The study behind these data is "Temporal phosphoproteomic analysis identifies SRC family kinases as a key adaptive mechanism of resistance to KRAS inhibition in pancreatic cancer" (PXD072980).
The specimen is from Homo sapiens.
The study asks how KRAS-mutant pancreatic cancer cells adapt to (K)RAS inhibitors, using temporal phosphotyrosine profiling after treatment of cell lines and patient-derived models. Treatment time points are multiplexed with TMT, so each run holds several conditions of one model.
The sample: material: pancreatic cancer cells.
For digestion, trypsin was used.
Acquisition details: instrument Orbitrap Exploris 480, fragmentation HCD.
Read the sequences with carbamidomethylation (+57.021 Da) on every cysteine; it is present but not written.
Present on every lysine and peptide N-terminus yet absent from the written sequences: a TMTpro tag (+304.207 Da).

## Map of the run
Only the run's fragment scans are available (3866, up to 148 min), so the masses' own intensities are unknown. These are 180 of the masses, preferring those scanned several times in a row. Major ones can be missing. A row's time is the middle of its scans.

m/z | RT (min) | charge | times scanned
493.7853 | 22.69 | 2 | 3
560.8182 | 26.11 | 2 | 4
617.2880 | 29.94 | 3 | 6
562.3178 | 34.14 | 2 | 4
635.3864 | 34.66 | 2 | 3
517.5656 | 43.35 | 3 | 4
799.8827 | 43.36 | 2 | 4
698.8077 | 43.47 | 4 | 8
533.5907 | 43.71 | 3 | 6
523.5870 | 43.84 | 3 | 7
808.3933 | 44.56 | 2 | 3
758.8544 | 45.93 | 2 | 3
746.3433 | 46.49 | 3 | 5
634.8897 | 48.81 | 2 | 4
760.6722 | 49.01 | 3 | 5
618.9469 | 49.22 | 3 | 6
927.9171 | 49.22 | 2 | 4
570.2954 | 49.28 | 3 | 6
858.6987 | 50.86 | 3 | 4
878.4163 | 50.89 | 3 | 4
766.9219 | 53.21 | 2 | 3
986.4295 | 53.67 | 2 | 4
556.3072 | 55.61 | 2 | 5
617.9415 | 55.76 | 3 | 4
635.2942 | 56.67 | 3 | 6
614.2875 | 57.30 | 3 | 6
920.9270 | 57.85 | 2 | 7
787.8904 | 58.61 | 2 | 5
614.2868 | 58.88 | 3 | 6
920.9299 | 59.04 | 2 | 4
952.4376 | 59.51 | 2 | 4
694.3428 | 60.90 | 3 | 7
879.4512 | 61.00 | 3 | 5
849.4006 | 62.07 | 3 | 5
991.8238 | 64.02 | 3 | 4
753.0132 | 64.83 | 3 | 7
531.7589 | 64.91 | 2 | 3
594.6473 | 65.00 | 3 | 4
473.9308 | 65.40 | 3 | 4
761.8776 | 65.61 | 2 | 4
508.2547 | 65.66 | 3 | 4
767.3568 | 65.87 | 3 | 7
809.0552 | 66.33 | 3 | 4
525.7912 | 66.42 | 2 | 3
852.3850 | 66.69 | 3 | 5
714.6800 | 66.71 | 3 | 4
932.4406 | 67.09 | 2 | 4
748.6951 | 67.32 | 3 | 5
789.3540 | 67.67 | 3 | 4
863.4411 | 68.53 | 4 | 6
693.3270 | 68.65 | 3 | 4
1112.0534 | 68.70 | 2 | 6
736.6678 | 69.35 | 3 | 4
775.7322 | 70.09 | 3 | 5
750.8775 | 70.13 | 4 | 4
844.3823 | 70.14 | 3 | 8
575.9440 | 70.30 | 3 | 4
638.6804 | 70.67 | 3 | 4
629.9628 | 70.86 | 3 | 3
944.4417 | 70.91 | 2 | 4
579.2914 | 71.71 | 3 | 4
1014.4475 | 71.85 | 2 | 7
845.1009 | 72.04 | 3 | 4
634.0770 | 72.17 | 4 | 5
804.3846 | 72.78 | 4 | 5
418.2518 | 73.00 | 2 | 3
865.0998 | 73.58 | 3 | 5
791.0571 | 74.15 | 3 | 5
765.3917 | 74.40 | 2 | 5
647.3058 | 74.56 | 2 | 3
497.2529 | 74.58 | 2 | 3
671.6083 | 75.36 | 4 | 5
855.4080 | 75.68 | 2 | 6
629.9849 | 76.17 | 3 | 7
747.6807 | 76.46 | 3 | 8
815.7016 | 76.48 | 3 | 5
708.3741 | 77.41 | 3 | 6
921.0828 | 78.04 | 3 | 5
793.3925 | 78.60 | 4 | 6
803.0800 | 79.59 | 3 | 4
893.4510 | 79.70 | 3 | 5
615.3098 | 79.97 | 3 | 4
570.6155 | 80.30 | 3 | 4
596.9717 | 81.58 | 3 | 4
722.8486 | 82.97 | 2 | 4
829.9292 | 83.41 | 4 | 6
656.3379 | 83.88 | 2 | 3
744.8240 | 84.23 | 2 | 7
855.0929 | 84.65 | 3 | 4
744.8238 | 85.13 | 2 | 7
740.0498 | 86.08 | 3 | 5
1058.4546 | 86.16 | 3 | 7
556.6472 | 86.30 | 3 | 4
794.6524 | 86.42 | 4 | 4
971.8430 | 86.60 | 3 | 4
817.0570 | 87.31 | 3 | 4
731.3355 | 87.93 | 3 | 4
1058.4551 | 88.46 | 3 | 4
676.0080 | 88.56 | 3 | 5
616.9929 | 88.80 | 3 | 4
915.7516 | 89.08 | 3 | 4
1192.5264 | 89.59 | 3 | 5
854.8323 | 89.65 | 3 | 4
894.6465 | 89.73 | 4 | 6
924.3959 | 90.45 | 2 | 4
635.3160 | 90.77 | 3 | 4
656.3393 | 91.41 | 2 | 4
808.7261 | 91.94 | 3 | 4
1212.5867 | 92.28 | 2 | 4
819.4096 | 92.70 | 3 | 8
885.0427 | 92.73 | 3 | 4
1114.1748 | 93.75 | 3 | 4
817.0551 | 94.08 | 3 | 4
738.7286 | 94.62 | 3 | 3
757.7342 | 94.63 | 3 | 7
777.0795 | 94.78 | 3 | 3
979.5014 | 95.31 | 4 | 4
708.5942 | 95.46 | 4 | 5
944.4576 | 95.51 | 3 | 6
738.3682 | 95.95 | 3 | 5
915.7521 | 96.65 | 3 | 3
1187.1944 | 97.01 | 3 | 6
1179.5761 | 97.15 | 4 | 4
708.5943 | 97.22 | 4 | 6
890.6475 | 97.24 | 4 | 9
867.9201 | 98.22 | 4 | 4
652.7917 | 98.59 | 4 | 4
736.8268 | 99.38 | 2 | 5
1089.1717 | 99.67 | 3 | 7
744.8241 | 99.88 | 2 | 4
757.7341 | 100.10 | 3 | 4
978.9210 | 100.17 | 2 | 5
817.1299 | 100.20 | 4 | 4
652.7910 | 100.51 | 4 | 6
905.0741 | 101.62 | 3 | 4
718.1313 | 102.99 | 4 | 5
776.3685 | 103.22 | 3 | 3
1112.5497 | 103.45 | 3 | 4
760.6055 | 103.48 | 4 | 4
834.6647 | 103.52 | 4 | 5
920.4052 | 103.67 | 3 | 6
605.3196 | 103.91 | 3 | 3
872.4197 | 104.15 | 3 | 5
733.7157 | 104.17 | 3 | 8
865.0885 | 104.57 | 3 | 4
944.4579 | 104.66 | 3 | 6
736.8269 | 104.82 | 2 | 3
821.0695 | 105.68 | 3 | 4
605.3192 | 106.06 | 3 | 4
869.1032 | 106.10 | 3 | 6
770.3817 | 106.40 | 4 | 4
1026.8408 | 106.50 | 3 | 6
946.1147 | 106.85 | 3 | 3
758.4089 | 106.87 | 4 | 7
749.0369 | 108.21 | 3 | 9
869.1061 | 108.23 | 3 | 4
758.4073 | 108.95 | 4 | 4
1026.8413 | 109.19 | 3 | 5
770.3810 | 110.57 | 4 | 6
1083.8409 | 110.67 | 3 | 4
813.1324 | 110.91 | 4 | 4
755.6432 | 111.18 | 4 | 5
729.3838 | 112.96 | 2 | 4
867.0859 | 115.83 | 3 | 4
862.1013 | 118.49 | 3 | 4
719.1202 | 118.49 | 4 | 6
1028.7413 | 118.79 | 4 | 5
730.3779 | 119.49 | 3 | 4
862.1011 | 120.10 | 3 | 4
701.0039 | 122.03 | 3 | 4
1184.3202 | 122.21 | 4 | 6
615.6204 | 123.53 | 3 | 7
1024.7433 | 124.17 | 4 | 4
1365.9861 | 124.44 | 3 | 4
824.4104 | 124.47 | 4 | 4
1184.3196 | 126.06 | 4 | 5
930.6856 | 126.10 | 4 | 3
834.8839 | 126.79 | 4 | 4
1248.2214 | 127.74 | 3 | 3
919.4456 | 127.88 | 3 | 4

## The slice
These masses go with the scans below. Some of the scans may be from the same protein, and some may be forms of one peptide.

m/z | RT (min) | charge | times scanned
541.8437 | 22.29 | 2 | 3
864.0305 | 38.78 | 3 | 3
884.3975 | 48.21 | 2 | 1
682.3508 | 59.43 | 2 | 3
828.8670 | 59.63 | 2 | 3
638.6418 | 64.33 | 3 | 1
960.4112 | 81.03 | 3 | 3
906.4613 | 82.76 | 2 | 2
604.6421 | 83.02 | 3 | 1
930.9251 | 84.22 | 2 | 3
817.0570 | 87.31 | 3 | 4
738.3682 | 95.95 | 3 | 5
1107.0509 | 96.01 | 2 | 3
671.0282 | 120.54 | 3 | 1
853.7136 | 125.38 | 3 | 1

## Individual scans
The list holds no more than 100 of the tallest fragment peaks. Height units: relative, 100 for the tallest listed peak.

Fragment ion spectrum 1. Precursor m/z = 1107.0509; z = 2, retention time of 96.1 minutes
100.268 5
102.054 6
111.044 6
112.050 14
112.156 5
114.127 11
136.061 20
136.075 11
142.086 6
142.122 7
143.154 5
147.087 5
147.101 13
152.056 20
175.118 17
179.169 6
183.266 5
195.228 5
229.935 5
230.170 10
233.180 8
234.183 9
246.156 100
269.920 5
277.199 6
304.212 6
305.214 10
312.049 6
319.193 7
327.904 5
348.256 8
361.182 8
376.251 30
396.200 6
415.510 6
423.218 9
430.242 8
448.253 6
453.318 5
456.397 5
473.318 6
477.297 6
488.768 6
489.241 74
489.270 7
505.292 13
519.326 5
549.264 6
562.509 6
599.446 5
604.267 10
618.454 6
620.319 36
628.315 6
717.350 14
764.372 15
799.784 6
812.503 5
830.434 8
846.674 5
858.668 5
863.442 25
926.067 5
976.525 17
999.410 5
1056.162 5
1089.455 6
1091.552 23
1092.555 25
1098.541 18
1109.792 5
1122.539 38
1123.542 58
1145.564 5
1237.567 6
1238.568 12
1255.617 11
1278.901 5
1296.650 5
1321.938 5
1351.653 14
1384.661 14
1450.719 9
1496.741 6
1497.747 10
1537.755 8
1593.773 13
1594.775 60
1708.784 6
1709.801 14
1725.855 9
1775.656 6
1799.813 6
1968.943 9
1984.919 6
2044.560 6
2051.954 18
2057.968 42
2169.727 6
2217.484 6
Peak annotations: 175.118 y1 +R | 246.156 y2 +A | 361.182 y3 +D | 489.241 y4 +Q | 604.267 y5 +D | 717.350 y6 +I | 830.434 y7 +L | 1122.539 y9 +YE | 1237.567 y10 +D | 1593.773 y14 | 1708.784 y15 +D | 376.251 b1 +A | 505.292 b2 +E | 620.319 b3 +D | 764.372 b5 +GS | 863.442 b6 +V | 976.525 b7 +I | 1091.552 b8 +D | 1496.741 b11 +YEL | 348.256 a1 | 477.297 a2 | 1098.541 precursor-NH3 2+ | 102.054 imm. E | 136.075 imm. Y | 305.214 intact tag | 1092.555 b8 isotope | 1497.747 b11 isotope
Candidate sequences: {"AEDGSVIDYELIDQDAR": 0.99}
Source protein: Annexin A2 (ANXA2, P07355)

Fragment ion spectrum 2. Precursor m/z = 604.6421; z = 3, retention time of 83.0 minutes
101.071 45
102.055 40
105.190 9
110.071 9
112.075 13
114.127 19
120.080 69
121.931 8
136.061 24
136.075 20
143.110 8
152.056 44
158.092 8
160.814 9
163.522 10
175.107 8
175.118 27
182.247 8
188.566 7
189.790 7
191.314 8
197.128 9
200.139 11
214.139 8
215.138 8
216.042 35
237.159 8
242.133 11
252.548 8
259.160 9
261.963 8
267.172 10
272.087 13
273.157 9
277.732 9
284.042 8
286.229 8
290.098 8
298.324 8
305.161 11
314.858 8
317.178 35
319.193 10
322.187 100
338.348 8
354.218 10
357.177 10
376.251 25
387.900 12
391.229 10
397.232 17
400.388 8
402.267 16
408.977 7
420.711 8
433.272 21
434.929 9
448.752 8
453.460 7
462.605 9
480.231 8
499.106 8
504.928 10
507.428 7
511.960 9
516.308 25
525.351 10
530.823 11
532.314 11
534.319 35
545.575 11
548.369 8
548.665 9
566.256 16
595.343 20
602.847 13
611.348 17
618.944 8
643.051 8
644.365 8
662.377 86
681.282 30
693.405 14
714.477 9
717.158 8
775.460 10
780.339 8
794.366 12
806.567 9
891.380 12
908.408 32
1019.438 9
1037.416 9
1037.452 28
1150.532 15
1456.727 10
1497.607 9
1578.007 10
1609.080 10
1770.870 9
Peak annotations: 175.118 y1 +R | 322.187 y2 +F | 566.256 y4 +ED | 681.282 y5 +D | 794.366 y6 +I | 908.408 y7 +N | 1037.452 y8 +E | 1150.532 y9 +I | 376.251 b1 +A | 433.272 b2 +G | 534.319 b3 +T | 662.377 b4 +Q | 775.460 b5 +I | 158.092 y1-NH3 | 305.161 y2-NH3 | 891.380 y7-NH3 | 1019.438 y8-H2O | 516.308 b3-H2O | 644.365 b4-H2O | 357.177 int. IEN | 101.071 imm. Q | 102.055 imm. E | 120.080 imm. F
Candidate sequences: {"AGTQIENIDEDFR": 0.99}
Source protein: Alpha-actinin-4 (ACTN4, O43707)

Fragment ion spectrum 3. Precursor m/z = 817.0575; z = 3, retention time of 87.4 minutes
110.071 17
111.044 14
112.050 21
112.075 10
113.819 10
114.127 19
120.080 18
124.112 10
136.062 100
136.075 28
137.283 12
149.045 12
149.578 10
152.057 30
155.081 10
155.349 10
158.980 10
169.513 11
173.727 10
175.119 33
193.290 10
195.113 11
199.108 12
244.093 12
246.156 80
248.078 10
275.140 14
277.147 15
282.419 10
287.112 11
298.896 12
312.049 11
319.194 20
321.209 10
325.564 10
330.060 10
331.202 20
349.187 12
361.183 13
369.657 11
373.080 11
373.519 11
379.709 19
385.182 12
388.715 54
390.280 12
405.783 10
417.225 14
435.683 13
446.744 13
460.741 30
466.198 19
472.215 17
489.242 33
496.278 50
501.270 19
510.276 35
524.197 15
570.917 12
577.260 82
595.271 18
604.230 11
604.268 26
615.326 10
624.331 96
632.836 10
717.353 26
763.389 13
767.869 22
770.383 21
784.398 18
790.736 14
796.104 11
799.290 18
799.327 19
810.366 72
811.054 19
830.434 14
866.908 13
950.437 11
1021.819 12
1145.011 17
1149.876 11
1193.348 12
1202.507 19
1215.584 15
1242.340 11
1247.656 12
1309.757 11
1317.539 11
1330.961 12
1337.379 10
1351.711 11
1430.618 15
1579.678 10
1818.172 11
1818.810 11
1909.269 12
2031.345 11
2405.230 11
Against scan 1, the neutral mass is about 236.06 Da heavier. The peaks in common include that scan's y1, y2, y3, y4, y5, y6 and y7.
Peak annotations: 175.119 y1 +R | 246.156 y2 +A | 361.183 y3 +D | 489.242 y4 +Q | 604.268 y5 +D | 717.353 y6 +I | 830.434 y7 +L | 1202.507 y9 +Y[+79.9663]E | 1317.539 y10 +D | 1430.618 y11 +I | 331.202 b3 2+ +RAE | 388.715 b4 2+ +D | 417.225 b5 2+ +G | 460.741 b6 2+ +S | 510.276 b7 2+ +V | 1247.656 b9 +ID | 624.331 b9 2+ | 810.366 b11 2+ +Y[+79.9663]E | 866.908 b12 2+ +L | 472.215 y4-NH3 | 379.709 b4-H2O 2+ | 501.270 b7-H2O 2+ | 615.326 b9-H2O 2+ | 784.398 precursor-H3PO4 3+ | 811.054 precursor-H2O 3+ | 136.075 imm. Y
Candidate sequences: {"RAEDGSVIDY[+79.9663]ELIDQDAR": 0.99}
Source protein: Annexin A2 (ANXA2, P07355)

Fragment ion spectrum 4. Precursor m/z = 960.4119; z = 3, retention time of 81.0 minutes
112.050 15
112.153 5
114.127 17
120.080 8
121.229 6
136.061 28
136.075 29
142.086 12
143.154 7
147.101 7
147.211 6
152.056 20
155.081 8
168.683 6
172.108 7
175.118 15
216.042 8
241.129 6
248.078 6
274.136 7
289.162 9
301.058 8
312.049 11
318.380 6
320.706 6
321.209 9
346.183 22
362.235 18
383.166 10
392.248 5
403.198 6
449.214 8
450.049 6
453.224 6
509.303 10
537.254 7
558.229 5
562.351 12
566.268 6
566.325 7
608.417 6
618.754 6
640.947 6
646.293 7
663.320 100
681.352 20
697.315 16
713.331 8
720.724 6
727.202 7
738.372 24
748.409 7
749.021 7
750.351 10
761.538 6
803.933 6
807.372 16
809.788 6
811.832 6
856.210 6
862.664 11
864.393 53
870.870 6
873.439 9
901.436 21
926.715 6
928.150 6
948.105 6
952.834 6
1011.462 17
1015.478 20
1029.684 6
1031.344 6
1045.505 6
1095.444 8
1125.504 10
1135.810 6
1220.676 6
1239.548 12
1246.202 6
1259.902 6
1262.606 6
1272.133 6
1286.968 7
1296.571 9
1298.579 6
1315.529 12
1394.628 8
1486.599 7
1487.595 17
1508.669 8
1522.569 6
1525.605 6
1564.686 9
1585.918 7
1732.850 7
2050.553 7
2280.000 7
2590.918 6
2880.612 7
Peak annotations: 175.118 y1 +R | 289.162 y3 +GG | 346.183 y4 +G | 566.268 y6 +GY | 663.320 y7 +P | 750.351 y8 +S | 807.372 y9 +G | 864.393 y10 +G | 1011.462 y11 +F | 1125.504 y12 +N | 1239.548 y14 +GG | 1296.571 y15 +G | 697.315 y16 2+ +P | 1564.686 y19 +GGG | 362.235 b1 +G | 509.303 b2 +F | 566.325 b3 +G | 681.352 b4 +D | 738.372 b5 +G | 901.436 b6 +Y | 1015.478 b7 +N | 1315.529 b9 +GY[+79.9663] | 1486.599 b12 +GGG | 646.293 y7-NH3 | 873.439 a6 | 155.081 int. GP | 301.058 int. GY[+79.9663] | 383.166 int. PGGGN | 120.080 imm. F | 136.075 imm. Y | 216.042 imm. Y(ph)
Candidate sequences: {"GFGDGYNGY[+79.9663]GGGPGGGNFGGSPGYGGGR": 0.98}
Source protein: Heterogeneous nuclear ribonucleoproteins A2/B1 (HNRNPA2B1, P22626)

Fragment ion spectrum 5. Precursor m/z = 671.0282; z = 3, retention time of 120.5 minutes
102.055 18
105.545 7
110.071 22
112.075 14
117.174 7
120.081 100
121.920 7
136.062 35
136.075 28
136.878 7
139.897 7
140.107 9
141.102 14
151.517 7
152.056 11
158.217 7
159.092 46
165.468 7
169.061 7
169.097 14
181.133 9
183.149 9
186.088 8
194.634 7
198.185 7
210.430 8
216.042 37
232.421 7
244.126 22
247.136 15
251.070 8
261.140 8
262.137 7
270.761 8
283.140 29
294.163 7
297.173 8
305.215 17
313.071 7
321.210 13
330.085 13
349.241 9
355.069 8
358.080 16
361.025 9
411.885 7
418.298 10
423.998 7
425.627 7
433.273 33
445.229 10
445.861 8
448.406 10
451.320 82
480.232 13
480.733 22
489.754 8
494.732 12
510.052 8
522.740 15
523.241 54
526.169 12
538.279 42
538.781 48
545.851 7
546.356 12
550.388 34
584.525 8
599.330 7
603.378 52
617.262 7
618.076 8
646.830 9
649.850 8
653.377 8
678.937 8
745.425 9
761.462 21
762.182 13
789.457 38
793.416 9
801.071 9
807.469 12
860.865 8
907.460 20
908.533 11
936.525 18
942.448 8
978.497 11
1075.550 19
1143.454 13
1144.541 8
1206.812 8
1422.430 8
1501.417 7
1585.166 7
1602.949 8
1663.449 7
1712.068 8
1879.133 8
Peak annotations: 451.320 y1 +K | 550.388 y2 +V | 793.416 y3 +Y[+79.9663] | 907.460 y4 +N | 978.497 y5 +A | 489.754 y5 2+ | 1075.550 y6 +P | 538.279 y6 2+ | 433.273 b1 +Q | 546.356 b2 +I | 603.378 b3 +G | 789.457 b4 +W | 936.525 b5 +F | 761.462 a4 | 908.533 a5 | 283.140 int. PAN | 526.169 int. PANY[+79.9663] | 120.081 imm. F | 136.075 imm. Y | 159.092 imm. W | 216.042 imm. Y(ph) | 305.215 intact tag | 538.781 y6 2+ isotope
Candidate sequences: {"QIGWFPANY[+79.9663]VK": 0.99}
Source protein: Intersectin-1 (ITSN1, Q15811)

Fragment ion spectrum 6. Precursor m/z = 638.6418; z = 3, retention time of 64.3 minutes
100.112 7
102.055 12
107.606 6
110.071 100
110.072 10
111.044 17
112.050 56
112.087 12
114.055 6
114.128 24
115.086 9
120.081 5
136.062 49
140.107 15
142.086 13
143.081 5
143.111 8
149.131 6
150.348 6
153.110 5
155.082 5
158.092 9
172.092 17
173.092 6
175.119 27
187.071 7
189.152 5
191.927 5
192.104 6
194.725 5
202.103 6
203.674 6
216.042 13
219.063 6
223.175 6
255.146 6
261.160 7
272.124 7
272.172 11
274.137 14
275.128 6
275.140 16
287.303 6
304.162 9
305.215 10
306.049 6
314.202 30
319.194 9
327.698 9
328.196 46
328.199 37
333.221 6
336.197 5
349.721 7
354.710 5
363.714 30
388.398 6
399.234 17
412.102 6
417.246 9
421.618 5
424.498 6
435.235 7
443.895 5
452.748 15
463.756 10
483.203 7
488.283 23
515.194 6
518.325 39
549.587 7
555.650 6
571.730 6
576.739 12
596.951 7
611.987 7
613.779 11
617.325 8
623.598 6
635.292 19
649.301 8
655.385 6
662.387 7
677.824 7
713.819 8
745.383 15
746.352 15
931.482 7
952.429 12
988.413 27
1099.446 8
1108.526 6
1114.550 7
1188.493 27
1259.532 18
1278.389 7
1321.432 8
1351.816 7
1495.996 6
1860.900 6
Peak annotations: 175.119 y1 +R | 304.162 y2 +E | 417.246 y3 +L | 488.283 y4 +A | 617.325 y5 +E | 745.383 y7 +GA | 988.413 y8 +Y[+79.9663] | 1188.493 y10 +AE | 1259.532 y11 +A | 518.325 b3 +VGG | 655.385 b4 +H | 328.196 b4 2+ | 363.714 b5 2+ +A | 399.234 b6 2+ +A | 463.756 b7 2+ +E | 613.779 b9 2+ +Y[+79.9663]G | 649.301 b10 2+ +A | 713.819 b11 2+ +E | 158.092 y1-NH3 | 1099.446 y9-H2O | 319.194 b4-H2O 2+ | 354.710 b5-H2O 2+ | 272.124 int. AAE | 102.055 imm. E | 110.071 imm. H | 112.087 imm. R-NH3 | 216.042 imm. Y(ph) | 305.215 intact tag
Candidate sequences: {"VGGHAAEY[+79.9663]GAEALER": 0.99}
Source protein: Hemoglobin subunit alpha (HBA, P01966, Bos taurus) (or a close relative), a common contaminant

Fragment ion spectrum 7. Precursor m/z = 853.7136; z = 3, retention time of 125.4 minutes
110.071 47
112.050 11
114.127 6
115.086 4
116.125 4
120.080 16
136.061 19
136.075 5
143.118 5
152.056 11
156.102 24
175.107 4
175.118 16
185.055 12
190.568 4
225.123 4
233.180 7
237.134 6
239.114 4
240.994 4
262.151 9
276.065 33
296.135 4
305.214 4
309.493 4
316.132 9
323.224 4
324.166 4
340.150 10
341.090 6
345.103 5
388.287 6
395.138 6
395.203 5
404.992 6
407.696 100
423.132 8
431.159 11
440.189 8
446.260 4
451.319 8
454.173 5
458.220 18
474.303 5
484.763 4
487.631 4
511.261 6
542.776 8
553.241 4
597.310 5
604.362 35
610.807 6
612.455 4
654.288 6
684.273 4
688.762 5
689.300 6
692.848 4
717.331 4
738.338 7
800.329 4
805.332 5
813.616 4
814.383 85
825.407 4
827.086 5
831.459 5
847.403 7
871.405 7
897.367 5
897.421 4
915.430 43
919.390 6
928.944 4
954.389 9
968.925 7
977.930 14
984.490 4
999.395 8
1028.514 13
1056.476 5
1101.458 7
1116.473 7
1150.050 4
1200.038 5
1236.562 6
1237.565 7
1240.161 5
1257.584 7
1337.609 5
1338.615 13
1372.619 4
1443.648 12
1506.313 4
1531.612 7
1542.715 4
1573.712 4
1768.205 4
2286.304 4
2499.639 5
Peak annotations: none
Candidate sequences: unassigned

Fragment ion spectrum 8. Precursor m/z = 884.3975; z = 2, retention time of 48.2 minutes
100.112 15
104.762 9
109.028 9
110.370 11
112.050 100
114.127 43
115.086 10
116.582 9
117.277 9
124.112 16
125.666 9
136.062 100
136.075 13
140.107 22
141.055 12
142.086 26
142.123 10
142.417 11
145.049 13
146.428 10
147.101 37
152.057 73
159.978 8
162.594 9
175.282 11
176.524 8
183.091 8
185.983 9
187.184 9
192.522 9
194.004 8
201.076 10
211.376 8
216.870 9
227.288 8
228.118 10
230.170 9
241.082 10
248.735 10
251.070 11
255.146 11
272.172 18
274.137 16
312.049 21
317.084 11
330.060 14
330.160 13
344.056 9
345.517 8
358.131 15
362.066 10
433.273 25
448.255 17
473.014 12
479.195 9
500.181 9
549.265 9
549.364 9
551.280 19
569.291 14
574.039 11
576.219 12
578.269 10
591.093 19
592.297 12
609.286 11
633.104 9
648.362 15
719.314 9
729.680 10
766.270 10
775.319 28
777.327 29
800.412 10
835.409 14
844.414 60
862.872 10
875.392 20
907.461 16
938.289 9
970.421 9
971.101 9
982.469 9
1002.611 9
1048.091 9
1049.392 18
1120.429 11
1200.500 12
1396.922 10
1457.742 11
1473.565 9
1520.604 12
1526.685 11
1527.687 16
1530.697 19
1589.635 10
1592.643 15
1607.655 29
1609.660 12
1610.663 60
Peak annotations: 272.172 y2 +PR | 1049.392 y9 | 1120.429 y10 +A | 433.273 b2 +GA | 648.362 b4 +SQ | 907.461 b7 +AGM | 255.146 y2-NH3 | 835.409 precursor-H3PO4 2+ | 875.392 precursor-H2O 2+ | 136.075 imm. Y
Candidate sequences: {"GASQAGMTGY[+79.9663]GMPR": 0.90}
Source protein: Transgelin-2 (TAGLN2, P37802) (or a close relative)

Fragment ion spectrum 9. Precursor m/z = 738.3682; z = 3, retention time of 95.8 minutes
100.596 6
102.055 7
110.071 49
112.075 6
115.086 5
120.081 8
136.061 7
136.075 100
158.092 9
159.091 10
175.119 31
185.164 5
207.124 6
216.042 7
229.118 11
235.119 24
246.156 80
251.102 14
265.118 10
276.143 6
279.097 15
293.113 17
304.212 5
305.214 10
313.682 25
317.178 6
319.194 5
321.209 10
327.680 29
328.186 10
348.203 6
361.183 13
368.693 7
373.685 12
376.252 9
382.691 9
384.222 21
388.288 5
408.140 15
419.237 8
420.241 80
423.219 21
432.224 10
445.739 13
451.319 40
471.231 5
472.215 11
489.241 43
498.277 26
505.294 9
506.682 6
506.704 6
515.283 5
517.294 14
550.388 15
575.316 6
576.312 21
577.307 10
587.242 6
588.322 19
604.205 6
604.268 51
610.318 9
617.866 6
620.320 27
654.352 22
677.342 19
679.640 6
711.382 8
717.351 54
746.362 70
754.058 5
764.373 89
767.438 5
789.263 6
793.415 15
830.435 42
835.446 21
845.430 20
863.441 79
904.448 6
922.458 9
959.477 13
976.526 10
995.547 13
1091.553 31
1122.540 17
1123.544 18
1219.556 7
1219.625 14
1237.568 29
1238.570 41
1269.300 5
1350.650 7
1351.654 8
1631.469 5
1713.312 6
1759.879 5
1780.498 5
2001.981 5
Same neutral mass as scan 1, in a different charge state and at about the same time. Shared peaks include scan 1's y2, y3, y4, y5, y6, y7, y9 and y10.
Peak annotations: 175.119 y1 +R | 246.156 y2 +A | 361.183 y3 +D | 489.241 y4 +Q | 604.268 y5 +D | 717.351 y6 +I | 830.435 y7 +L | 959.477 y8 +E | 1122.540 y9 +Y | 1237.568 y10 +D | 1350.650 y11 +I | 376.252 b1 +A | 505.294 b2 +E | 620.320 b3 +D | 677.342 b4 +G | 764.373 b5 +S | 863.441 b6 +V | 976.526 b7 +I | 1091.553 b8 +D | 158.092 y1-NH3 | 471.231 y4-H2O | 472.215 y4-NH3 | 587.242 y5-NH3 | 1219.556 y10-H2O | 746.362 b5-H2O | 845.430 b6-H2O | 835.446 a6 | 229.118 int. ID | 251.102 int. DY-CO | 265.118 int. YE-CO | 279.097 int. DY | 293.113 int. YE | 328.186 int. VID | 408.140 int. DYE | 102.055 imm. E | 136.075 imm. Y | 305.214 intact tag | 1123.544 y9 isotope | 1238.570 y10 isotope | 1351.654 y11 isotope
Candidate sequences: {"AEDGSVIDYELIDQDAR": 0.99}
Source protein: Annexin A2 (ANXA2, P07355)

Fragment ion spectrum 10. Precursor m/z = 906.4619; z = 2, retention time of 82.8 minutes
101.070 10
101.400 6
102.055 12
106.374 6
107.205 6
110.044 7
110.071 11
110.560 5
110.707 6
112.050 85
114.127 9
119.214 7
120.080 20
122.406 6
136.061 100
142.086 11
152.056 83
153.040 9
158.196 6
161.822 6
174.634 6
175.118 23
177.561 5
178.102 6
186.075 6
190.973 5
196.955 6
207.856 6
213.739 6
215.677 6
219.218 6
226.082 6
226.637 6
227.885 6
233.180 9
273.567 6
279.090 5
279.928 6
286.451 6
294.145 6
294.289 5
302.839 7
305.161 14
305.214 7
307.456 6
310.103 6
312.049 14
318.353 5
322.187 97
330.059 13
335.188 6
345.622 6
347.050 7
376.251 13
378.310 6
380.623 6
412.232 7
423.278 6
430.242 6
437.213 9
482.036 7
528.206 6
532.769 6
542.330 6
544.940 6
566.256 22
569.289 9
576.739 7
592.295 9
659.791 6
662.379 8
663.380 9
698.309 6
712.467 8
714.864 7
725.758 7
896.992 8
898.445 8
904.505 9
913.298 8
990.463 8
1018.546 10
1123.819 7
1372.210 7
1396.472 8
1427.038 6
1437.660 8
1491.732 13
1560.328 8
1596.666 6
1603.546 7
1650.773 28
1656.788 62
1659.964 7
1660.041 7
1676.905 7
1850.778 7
Same neutral mass as scan 2, at another charge and at about the same time. Shared peaks include scan 2's b1, b4, y1, y2 and y4.
Peak annotations: 175.118 y1 +R | 322.187 y2 +F | 437.213 y3 +D | 566.256 y4 +E | 376.251 b1 +A | 662.379 b4 +GTQ | 904.505 b6 +IE | 1018.546 b7 +N | 305.161 y2-NH3 | 101.070 imm. Q | 102.055 imm. E | 120.080 imm. F | 305.214 intact tag
Candidate sequences: {"AGTQIENIDEDFR": 0.99}
Source protein: Alpha-actinin-4 (ACTN4, O43707)

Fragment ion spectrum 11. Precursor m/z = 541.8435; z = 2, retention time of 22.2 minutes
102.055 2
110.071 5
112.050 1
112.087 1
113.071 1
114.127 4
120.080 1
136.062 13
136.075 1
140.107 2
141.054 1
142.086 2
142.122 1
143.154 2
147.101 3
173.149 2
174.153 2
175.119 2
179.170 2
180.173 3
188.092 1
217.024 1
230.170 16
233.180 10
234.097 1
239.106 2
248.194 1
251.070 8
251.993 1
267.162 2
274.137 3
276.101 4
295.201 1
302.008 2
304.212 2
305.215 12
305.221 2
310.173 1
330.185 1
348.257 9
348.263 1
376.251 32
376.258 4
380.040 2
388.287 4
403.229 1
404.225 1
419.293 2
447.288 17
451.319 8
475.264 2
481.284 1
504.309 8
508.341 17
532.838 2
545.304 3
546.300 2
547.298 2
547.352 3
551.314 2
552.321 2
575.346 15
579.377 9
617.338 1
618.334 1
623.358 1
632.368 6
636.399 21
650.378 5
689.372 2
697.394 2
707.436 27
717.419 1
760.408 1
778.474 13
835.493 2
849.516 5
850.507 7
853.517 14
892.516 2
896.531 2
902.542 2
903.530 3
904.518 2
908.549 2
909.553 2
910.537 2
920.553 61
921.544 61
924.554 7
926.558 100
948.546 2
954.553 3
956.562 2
Peak annotations: none
Candidate sequences: no reliable match

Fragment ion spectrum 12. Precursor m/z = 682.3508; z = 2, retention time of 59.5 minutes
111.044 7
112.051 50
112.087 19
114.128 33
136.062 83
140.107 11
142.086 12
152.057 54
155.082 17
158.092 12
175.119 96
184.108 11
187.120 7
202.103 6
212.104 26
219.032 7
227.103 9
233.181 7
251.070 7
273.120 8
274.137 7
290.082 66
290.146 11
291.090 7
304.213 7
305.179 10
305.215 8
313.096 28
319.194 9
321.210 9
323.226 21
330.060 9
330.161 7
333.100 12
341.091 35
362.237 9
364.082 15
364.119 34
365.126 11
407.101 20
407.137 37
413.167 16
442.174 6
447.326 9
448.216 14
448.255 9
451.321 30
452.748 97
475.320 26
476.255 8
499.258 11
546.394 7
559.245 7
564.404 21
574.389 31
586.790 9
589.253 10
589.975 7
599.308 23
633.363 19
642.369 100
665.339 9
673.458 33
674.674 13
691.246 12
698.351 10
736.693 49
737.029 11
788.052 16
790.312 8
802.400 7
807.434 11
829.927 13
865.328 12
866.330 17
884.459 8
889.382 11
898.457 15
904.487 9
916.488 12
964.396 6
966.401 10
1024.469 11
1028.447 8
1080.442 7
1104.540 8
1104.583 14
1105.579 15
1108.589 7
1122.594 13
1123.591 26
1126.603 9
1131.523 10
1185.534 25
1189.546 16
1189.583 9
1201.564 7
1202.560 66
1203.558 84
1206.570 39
Peak annotations: 175.119 y1 +R | 290.146 y2 +D | 448.216 y4 +TG | 691.246 y5 +Y[+79.9663] | 790.312 y6 +V | 889.382 y7 +V | 362.237 b1 +G | 475.320 b2 +I | 574.389 b3 +V | 673.458 b4 +V | 916.488 b5 +Y[+79.9663] | 1189.583 b8 +TGD | 158.092 y1-NH3 | 273.120 y2-NH3 | 447.326 a2 | 546.394 a3 | 633.363 precursor-H3PO4 2+ | 112.087 imm. R-NH3 | 305.215 intact tag
Candidate sequences: {"GIVVY[+79.9663]TGDR": 0.99}
Source protein: Sodium/potassium-transporting ATPase subunit alpha-1 (ATP1A1, P05023)

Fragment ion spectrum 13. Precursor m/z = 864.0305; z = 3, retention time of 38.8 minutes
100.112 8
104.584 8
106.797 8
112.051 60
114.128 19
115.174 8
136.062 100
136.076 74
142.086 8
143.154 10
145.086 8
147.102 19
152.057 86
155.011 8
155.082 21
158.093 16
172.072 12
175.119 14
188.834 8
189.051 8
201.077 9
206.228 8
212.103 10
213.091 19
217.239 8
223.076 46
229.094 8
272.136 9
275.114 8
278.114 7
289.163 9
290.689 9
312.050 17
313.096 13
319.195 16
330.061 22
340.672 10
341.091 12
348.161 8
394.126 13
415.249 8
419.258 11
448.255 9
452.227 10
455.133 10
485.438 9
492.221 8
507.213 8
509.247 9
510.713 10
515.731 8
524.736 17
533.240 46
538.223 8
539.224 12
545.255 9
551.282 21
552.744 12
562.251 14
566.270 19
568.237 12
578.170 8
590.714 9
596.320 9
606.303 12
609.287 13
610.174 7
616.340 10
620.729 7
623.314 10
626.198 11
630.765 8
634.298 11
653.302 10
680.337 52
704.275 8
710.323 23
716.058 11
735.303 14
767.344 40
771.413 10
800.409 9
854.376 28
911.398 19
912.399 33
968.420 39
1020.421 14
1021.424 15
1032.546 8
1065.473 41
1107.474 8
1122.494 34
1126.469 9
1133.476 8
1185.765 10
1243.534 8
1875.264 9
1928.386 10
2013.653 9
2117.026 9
Peak annotations: 175.119 y1 +R | 289.163 y3 +GG | 145.086 y3 2+ | 452.227 y4 +Y | 509.247 y5 +G | 566.270 y6 +G | 653.302 y7 +S | 710.323 y8 +G | 767.344 y9 +G | 854.376 y10 +S | 911.398 y11 +G | 968.420 y12 +G | 1065.473 y13 +P | 533.240 y13 2+ | 1122.494 y14 +G | 419.258 b1 +N | 623.314 b3 +M[+15.9949]G | 680.337 b4 +G | 1020.421 b6 +PY[+79.9663] | 158.093 y1-NH3 | 272.136 y3-NH3 | 492.221 y5-NH3 | 552.744 y14-H2O 2+ | 616.340 b4-CH4SO | 172.072 int. GGG | 212.103 int. GGP | 229.094 int. GGN | 278.114 int. GGY | 455.133 int. GGPY[+79.9663] | 626.198 int. PY[+79.9663]GGGN | 136.076 imm. Y | 1021.424 b6 isotope
Candidate sequences: {"NM[+15.9949]GGPY[+79.9663]GGGNYGPGGSGGSGGYGGR": 0.99}
Source protein: Heterogeneous nuclear ribonucleoproteins A2/B1 (HNRNPA2B1, P22626)

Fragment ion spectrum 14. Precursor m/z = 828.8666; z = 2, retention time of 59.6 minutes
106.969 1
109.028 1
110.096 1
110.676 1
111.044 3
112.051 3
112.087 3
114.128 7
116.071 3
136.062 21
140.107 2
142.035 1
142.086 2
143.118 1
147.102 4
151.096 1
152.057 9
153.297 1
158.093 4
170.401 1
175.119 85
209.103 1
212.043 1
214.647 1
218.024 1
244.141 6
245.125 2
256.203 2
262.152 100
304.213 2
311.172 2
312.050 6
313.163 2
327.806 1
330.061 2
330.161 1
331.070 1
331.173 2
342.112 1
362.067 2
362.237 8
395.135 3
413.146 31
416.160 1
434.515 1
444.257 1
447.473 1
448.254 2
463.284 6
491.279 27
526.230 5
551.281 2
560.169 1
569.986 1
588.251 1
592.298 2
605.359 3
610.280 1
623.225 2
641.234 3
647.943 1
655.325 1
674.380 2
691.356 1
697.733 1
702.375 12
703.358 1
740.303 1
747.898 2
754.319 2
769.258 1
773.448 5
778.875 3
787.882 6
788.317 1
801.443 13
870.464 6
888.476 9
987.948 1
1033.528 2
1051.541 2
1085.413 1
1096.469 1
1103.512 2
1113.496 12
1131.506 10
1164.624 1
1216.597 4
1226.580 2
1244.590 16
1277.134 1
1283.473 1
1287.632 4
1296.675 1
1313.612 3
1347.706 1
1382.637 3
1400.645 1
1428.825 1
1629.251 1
Peak annotations: none
Candidate sequences: none found

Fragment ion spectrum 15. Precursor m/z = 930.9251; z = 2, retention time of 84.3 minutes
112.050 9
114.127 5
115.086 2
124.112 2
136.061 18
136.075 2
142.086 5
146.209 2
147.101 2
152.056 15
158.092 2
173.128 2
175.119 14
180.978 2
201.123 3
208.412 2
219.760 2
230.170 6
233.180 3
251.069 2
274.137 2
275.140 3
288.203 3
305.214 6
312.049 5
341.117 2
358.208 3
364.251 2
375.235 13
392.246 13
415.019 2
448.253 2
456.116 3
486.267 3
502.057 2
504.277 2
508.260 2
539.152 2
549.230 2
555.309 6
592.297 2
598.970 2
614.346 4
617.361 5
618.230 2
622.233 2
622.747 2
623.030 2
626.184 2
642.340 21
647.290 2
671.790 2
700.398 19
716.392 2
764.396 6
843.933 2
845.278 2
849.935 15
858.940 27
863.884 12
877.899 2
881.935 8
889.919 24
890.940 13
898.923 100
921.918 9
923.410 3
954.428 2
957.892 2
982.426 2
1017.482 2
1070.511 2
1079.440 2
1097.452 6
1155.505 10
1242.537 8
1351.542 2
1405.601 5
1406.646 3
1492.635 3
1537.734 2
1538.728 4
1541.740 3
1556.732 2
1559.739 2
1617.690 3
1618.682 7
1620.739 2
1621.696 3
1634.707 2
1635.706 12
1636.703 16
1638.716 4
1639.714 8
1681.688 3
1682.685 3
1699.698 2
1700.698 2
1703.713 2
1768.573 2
Peak annotations: 175.119 y1 +R | 288.203 y2 +I | 375.235 y3 +S | 504.277 y4 +E | 617.361 y5 +L | 764.396 y6 +M[+15.9949] | 392.246 b1 +S | 555.309 b2 +Y | 642.340 b3 +S | 982.426 b5 +PY[+79.9663] | 1097.452 b6 +D | 158.092 y1-NH3 | 358.208 y3-NH3 | 486.267 y4-H2O | 700.398 y6-CH4SO | 1155.505 y9-CH4SO | 1242.537 y10-CH4SO | 1405.601 y11-CH4SO | 1079.440 b6-H2O | 364.251 a1 | 614.346 a3 | 954.428 a5 | 881.935 precursor-H3PO4 2+ | 898.923 precursor-CH4SO 2+ | 921.918 precursor-H2O 2+ | 456.116 int. PY[+79.9663]D | 845.278 int. PY[+79.9663]DM[+15.9949]LE | 136.075 imm. Y | 305.214 intact tag
Candidate sequences: {"SYSPY[+79.9663]DM[+15.9949]LESIR": 0.99}
Source protein: Annexin A2 (ANXA2, P07355) (or a close relative)

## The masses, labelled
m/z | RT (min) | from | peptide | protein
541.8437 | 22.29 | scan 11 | not assigned | -
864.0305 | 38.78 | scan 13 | NM[+15.9949]GGPY[+79.9663]GGGNYGPGGSGGSGGYGGR | HNRNPA2B1
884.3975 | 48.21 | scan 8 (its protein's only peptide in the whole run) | GASQAGMTGY[+79.9663]GMPR | TAGLN2 (or a close relative) (rests on one peptide)
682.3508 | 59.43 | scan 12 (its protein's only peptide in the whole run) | GIVVY[+79.9663]TGDR | ATP1A1 (rests on one peptide)
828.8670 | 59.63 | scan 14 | not assigned | -
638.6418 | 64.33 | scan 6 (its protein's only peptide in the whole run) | VGGHAAEY[+79.9663]GAEALER | HBA of Bos taurus (or a close relative), a contaminant (rests on one peptide)
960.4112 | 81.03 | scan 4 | GFGDGYNGY[+79.9663]GGGPGGGNFGGSPGYGGGR | HNRNPA2B1
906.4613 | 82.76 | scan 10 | AGTQIENIDEDFR | ACTN4
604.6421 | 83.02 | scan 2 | AGTQIENIDEDFR | ACTN4
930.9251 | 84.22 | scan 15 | SYSPY[+79.9663]DM[+15.9949]LESIR | ANXA2 (or a close relative)
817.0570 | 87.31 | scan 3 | RAEDGSVIDY[+79.9663]ELIDQDAR | ANXA2
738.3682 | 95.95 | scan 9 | AEDGSVIDYELIDQDAR | ANXA2
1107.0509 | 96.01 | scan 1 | AEDGSVIDYELIDQDAR | ANXA2
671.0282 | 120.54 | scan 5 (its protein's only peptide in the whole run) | QIGWFPANY[+79.9663]VK | ITSN1 (rests on one peptide)
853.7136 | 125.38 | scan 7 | not assigned | -

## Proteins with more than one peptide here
- Scans 1, 3, 9 and 15: 3 peptides of Annexin A2 (ANXA2, P07355). These scans cover residues 179-196 and 234-245 of its 339 residues. 1 of the peptides could also come from a close relative.
- Scans 4 and 13: 2 peptides of Heterogeneous nuclear ribonucleoproteins A2/B1 (HNRNPA2B1, P22626). These scans cover residues 239-266 and 326-350 of its 353 residues.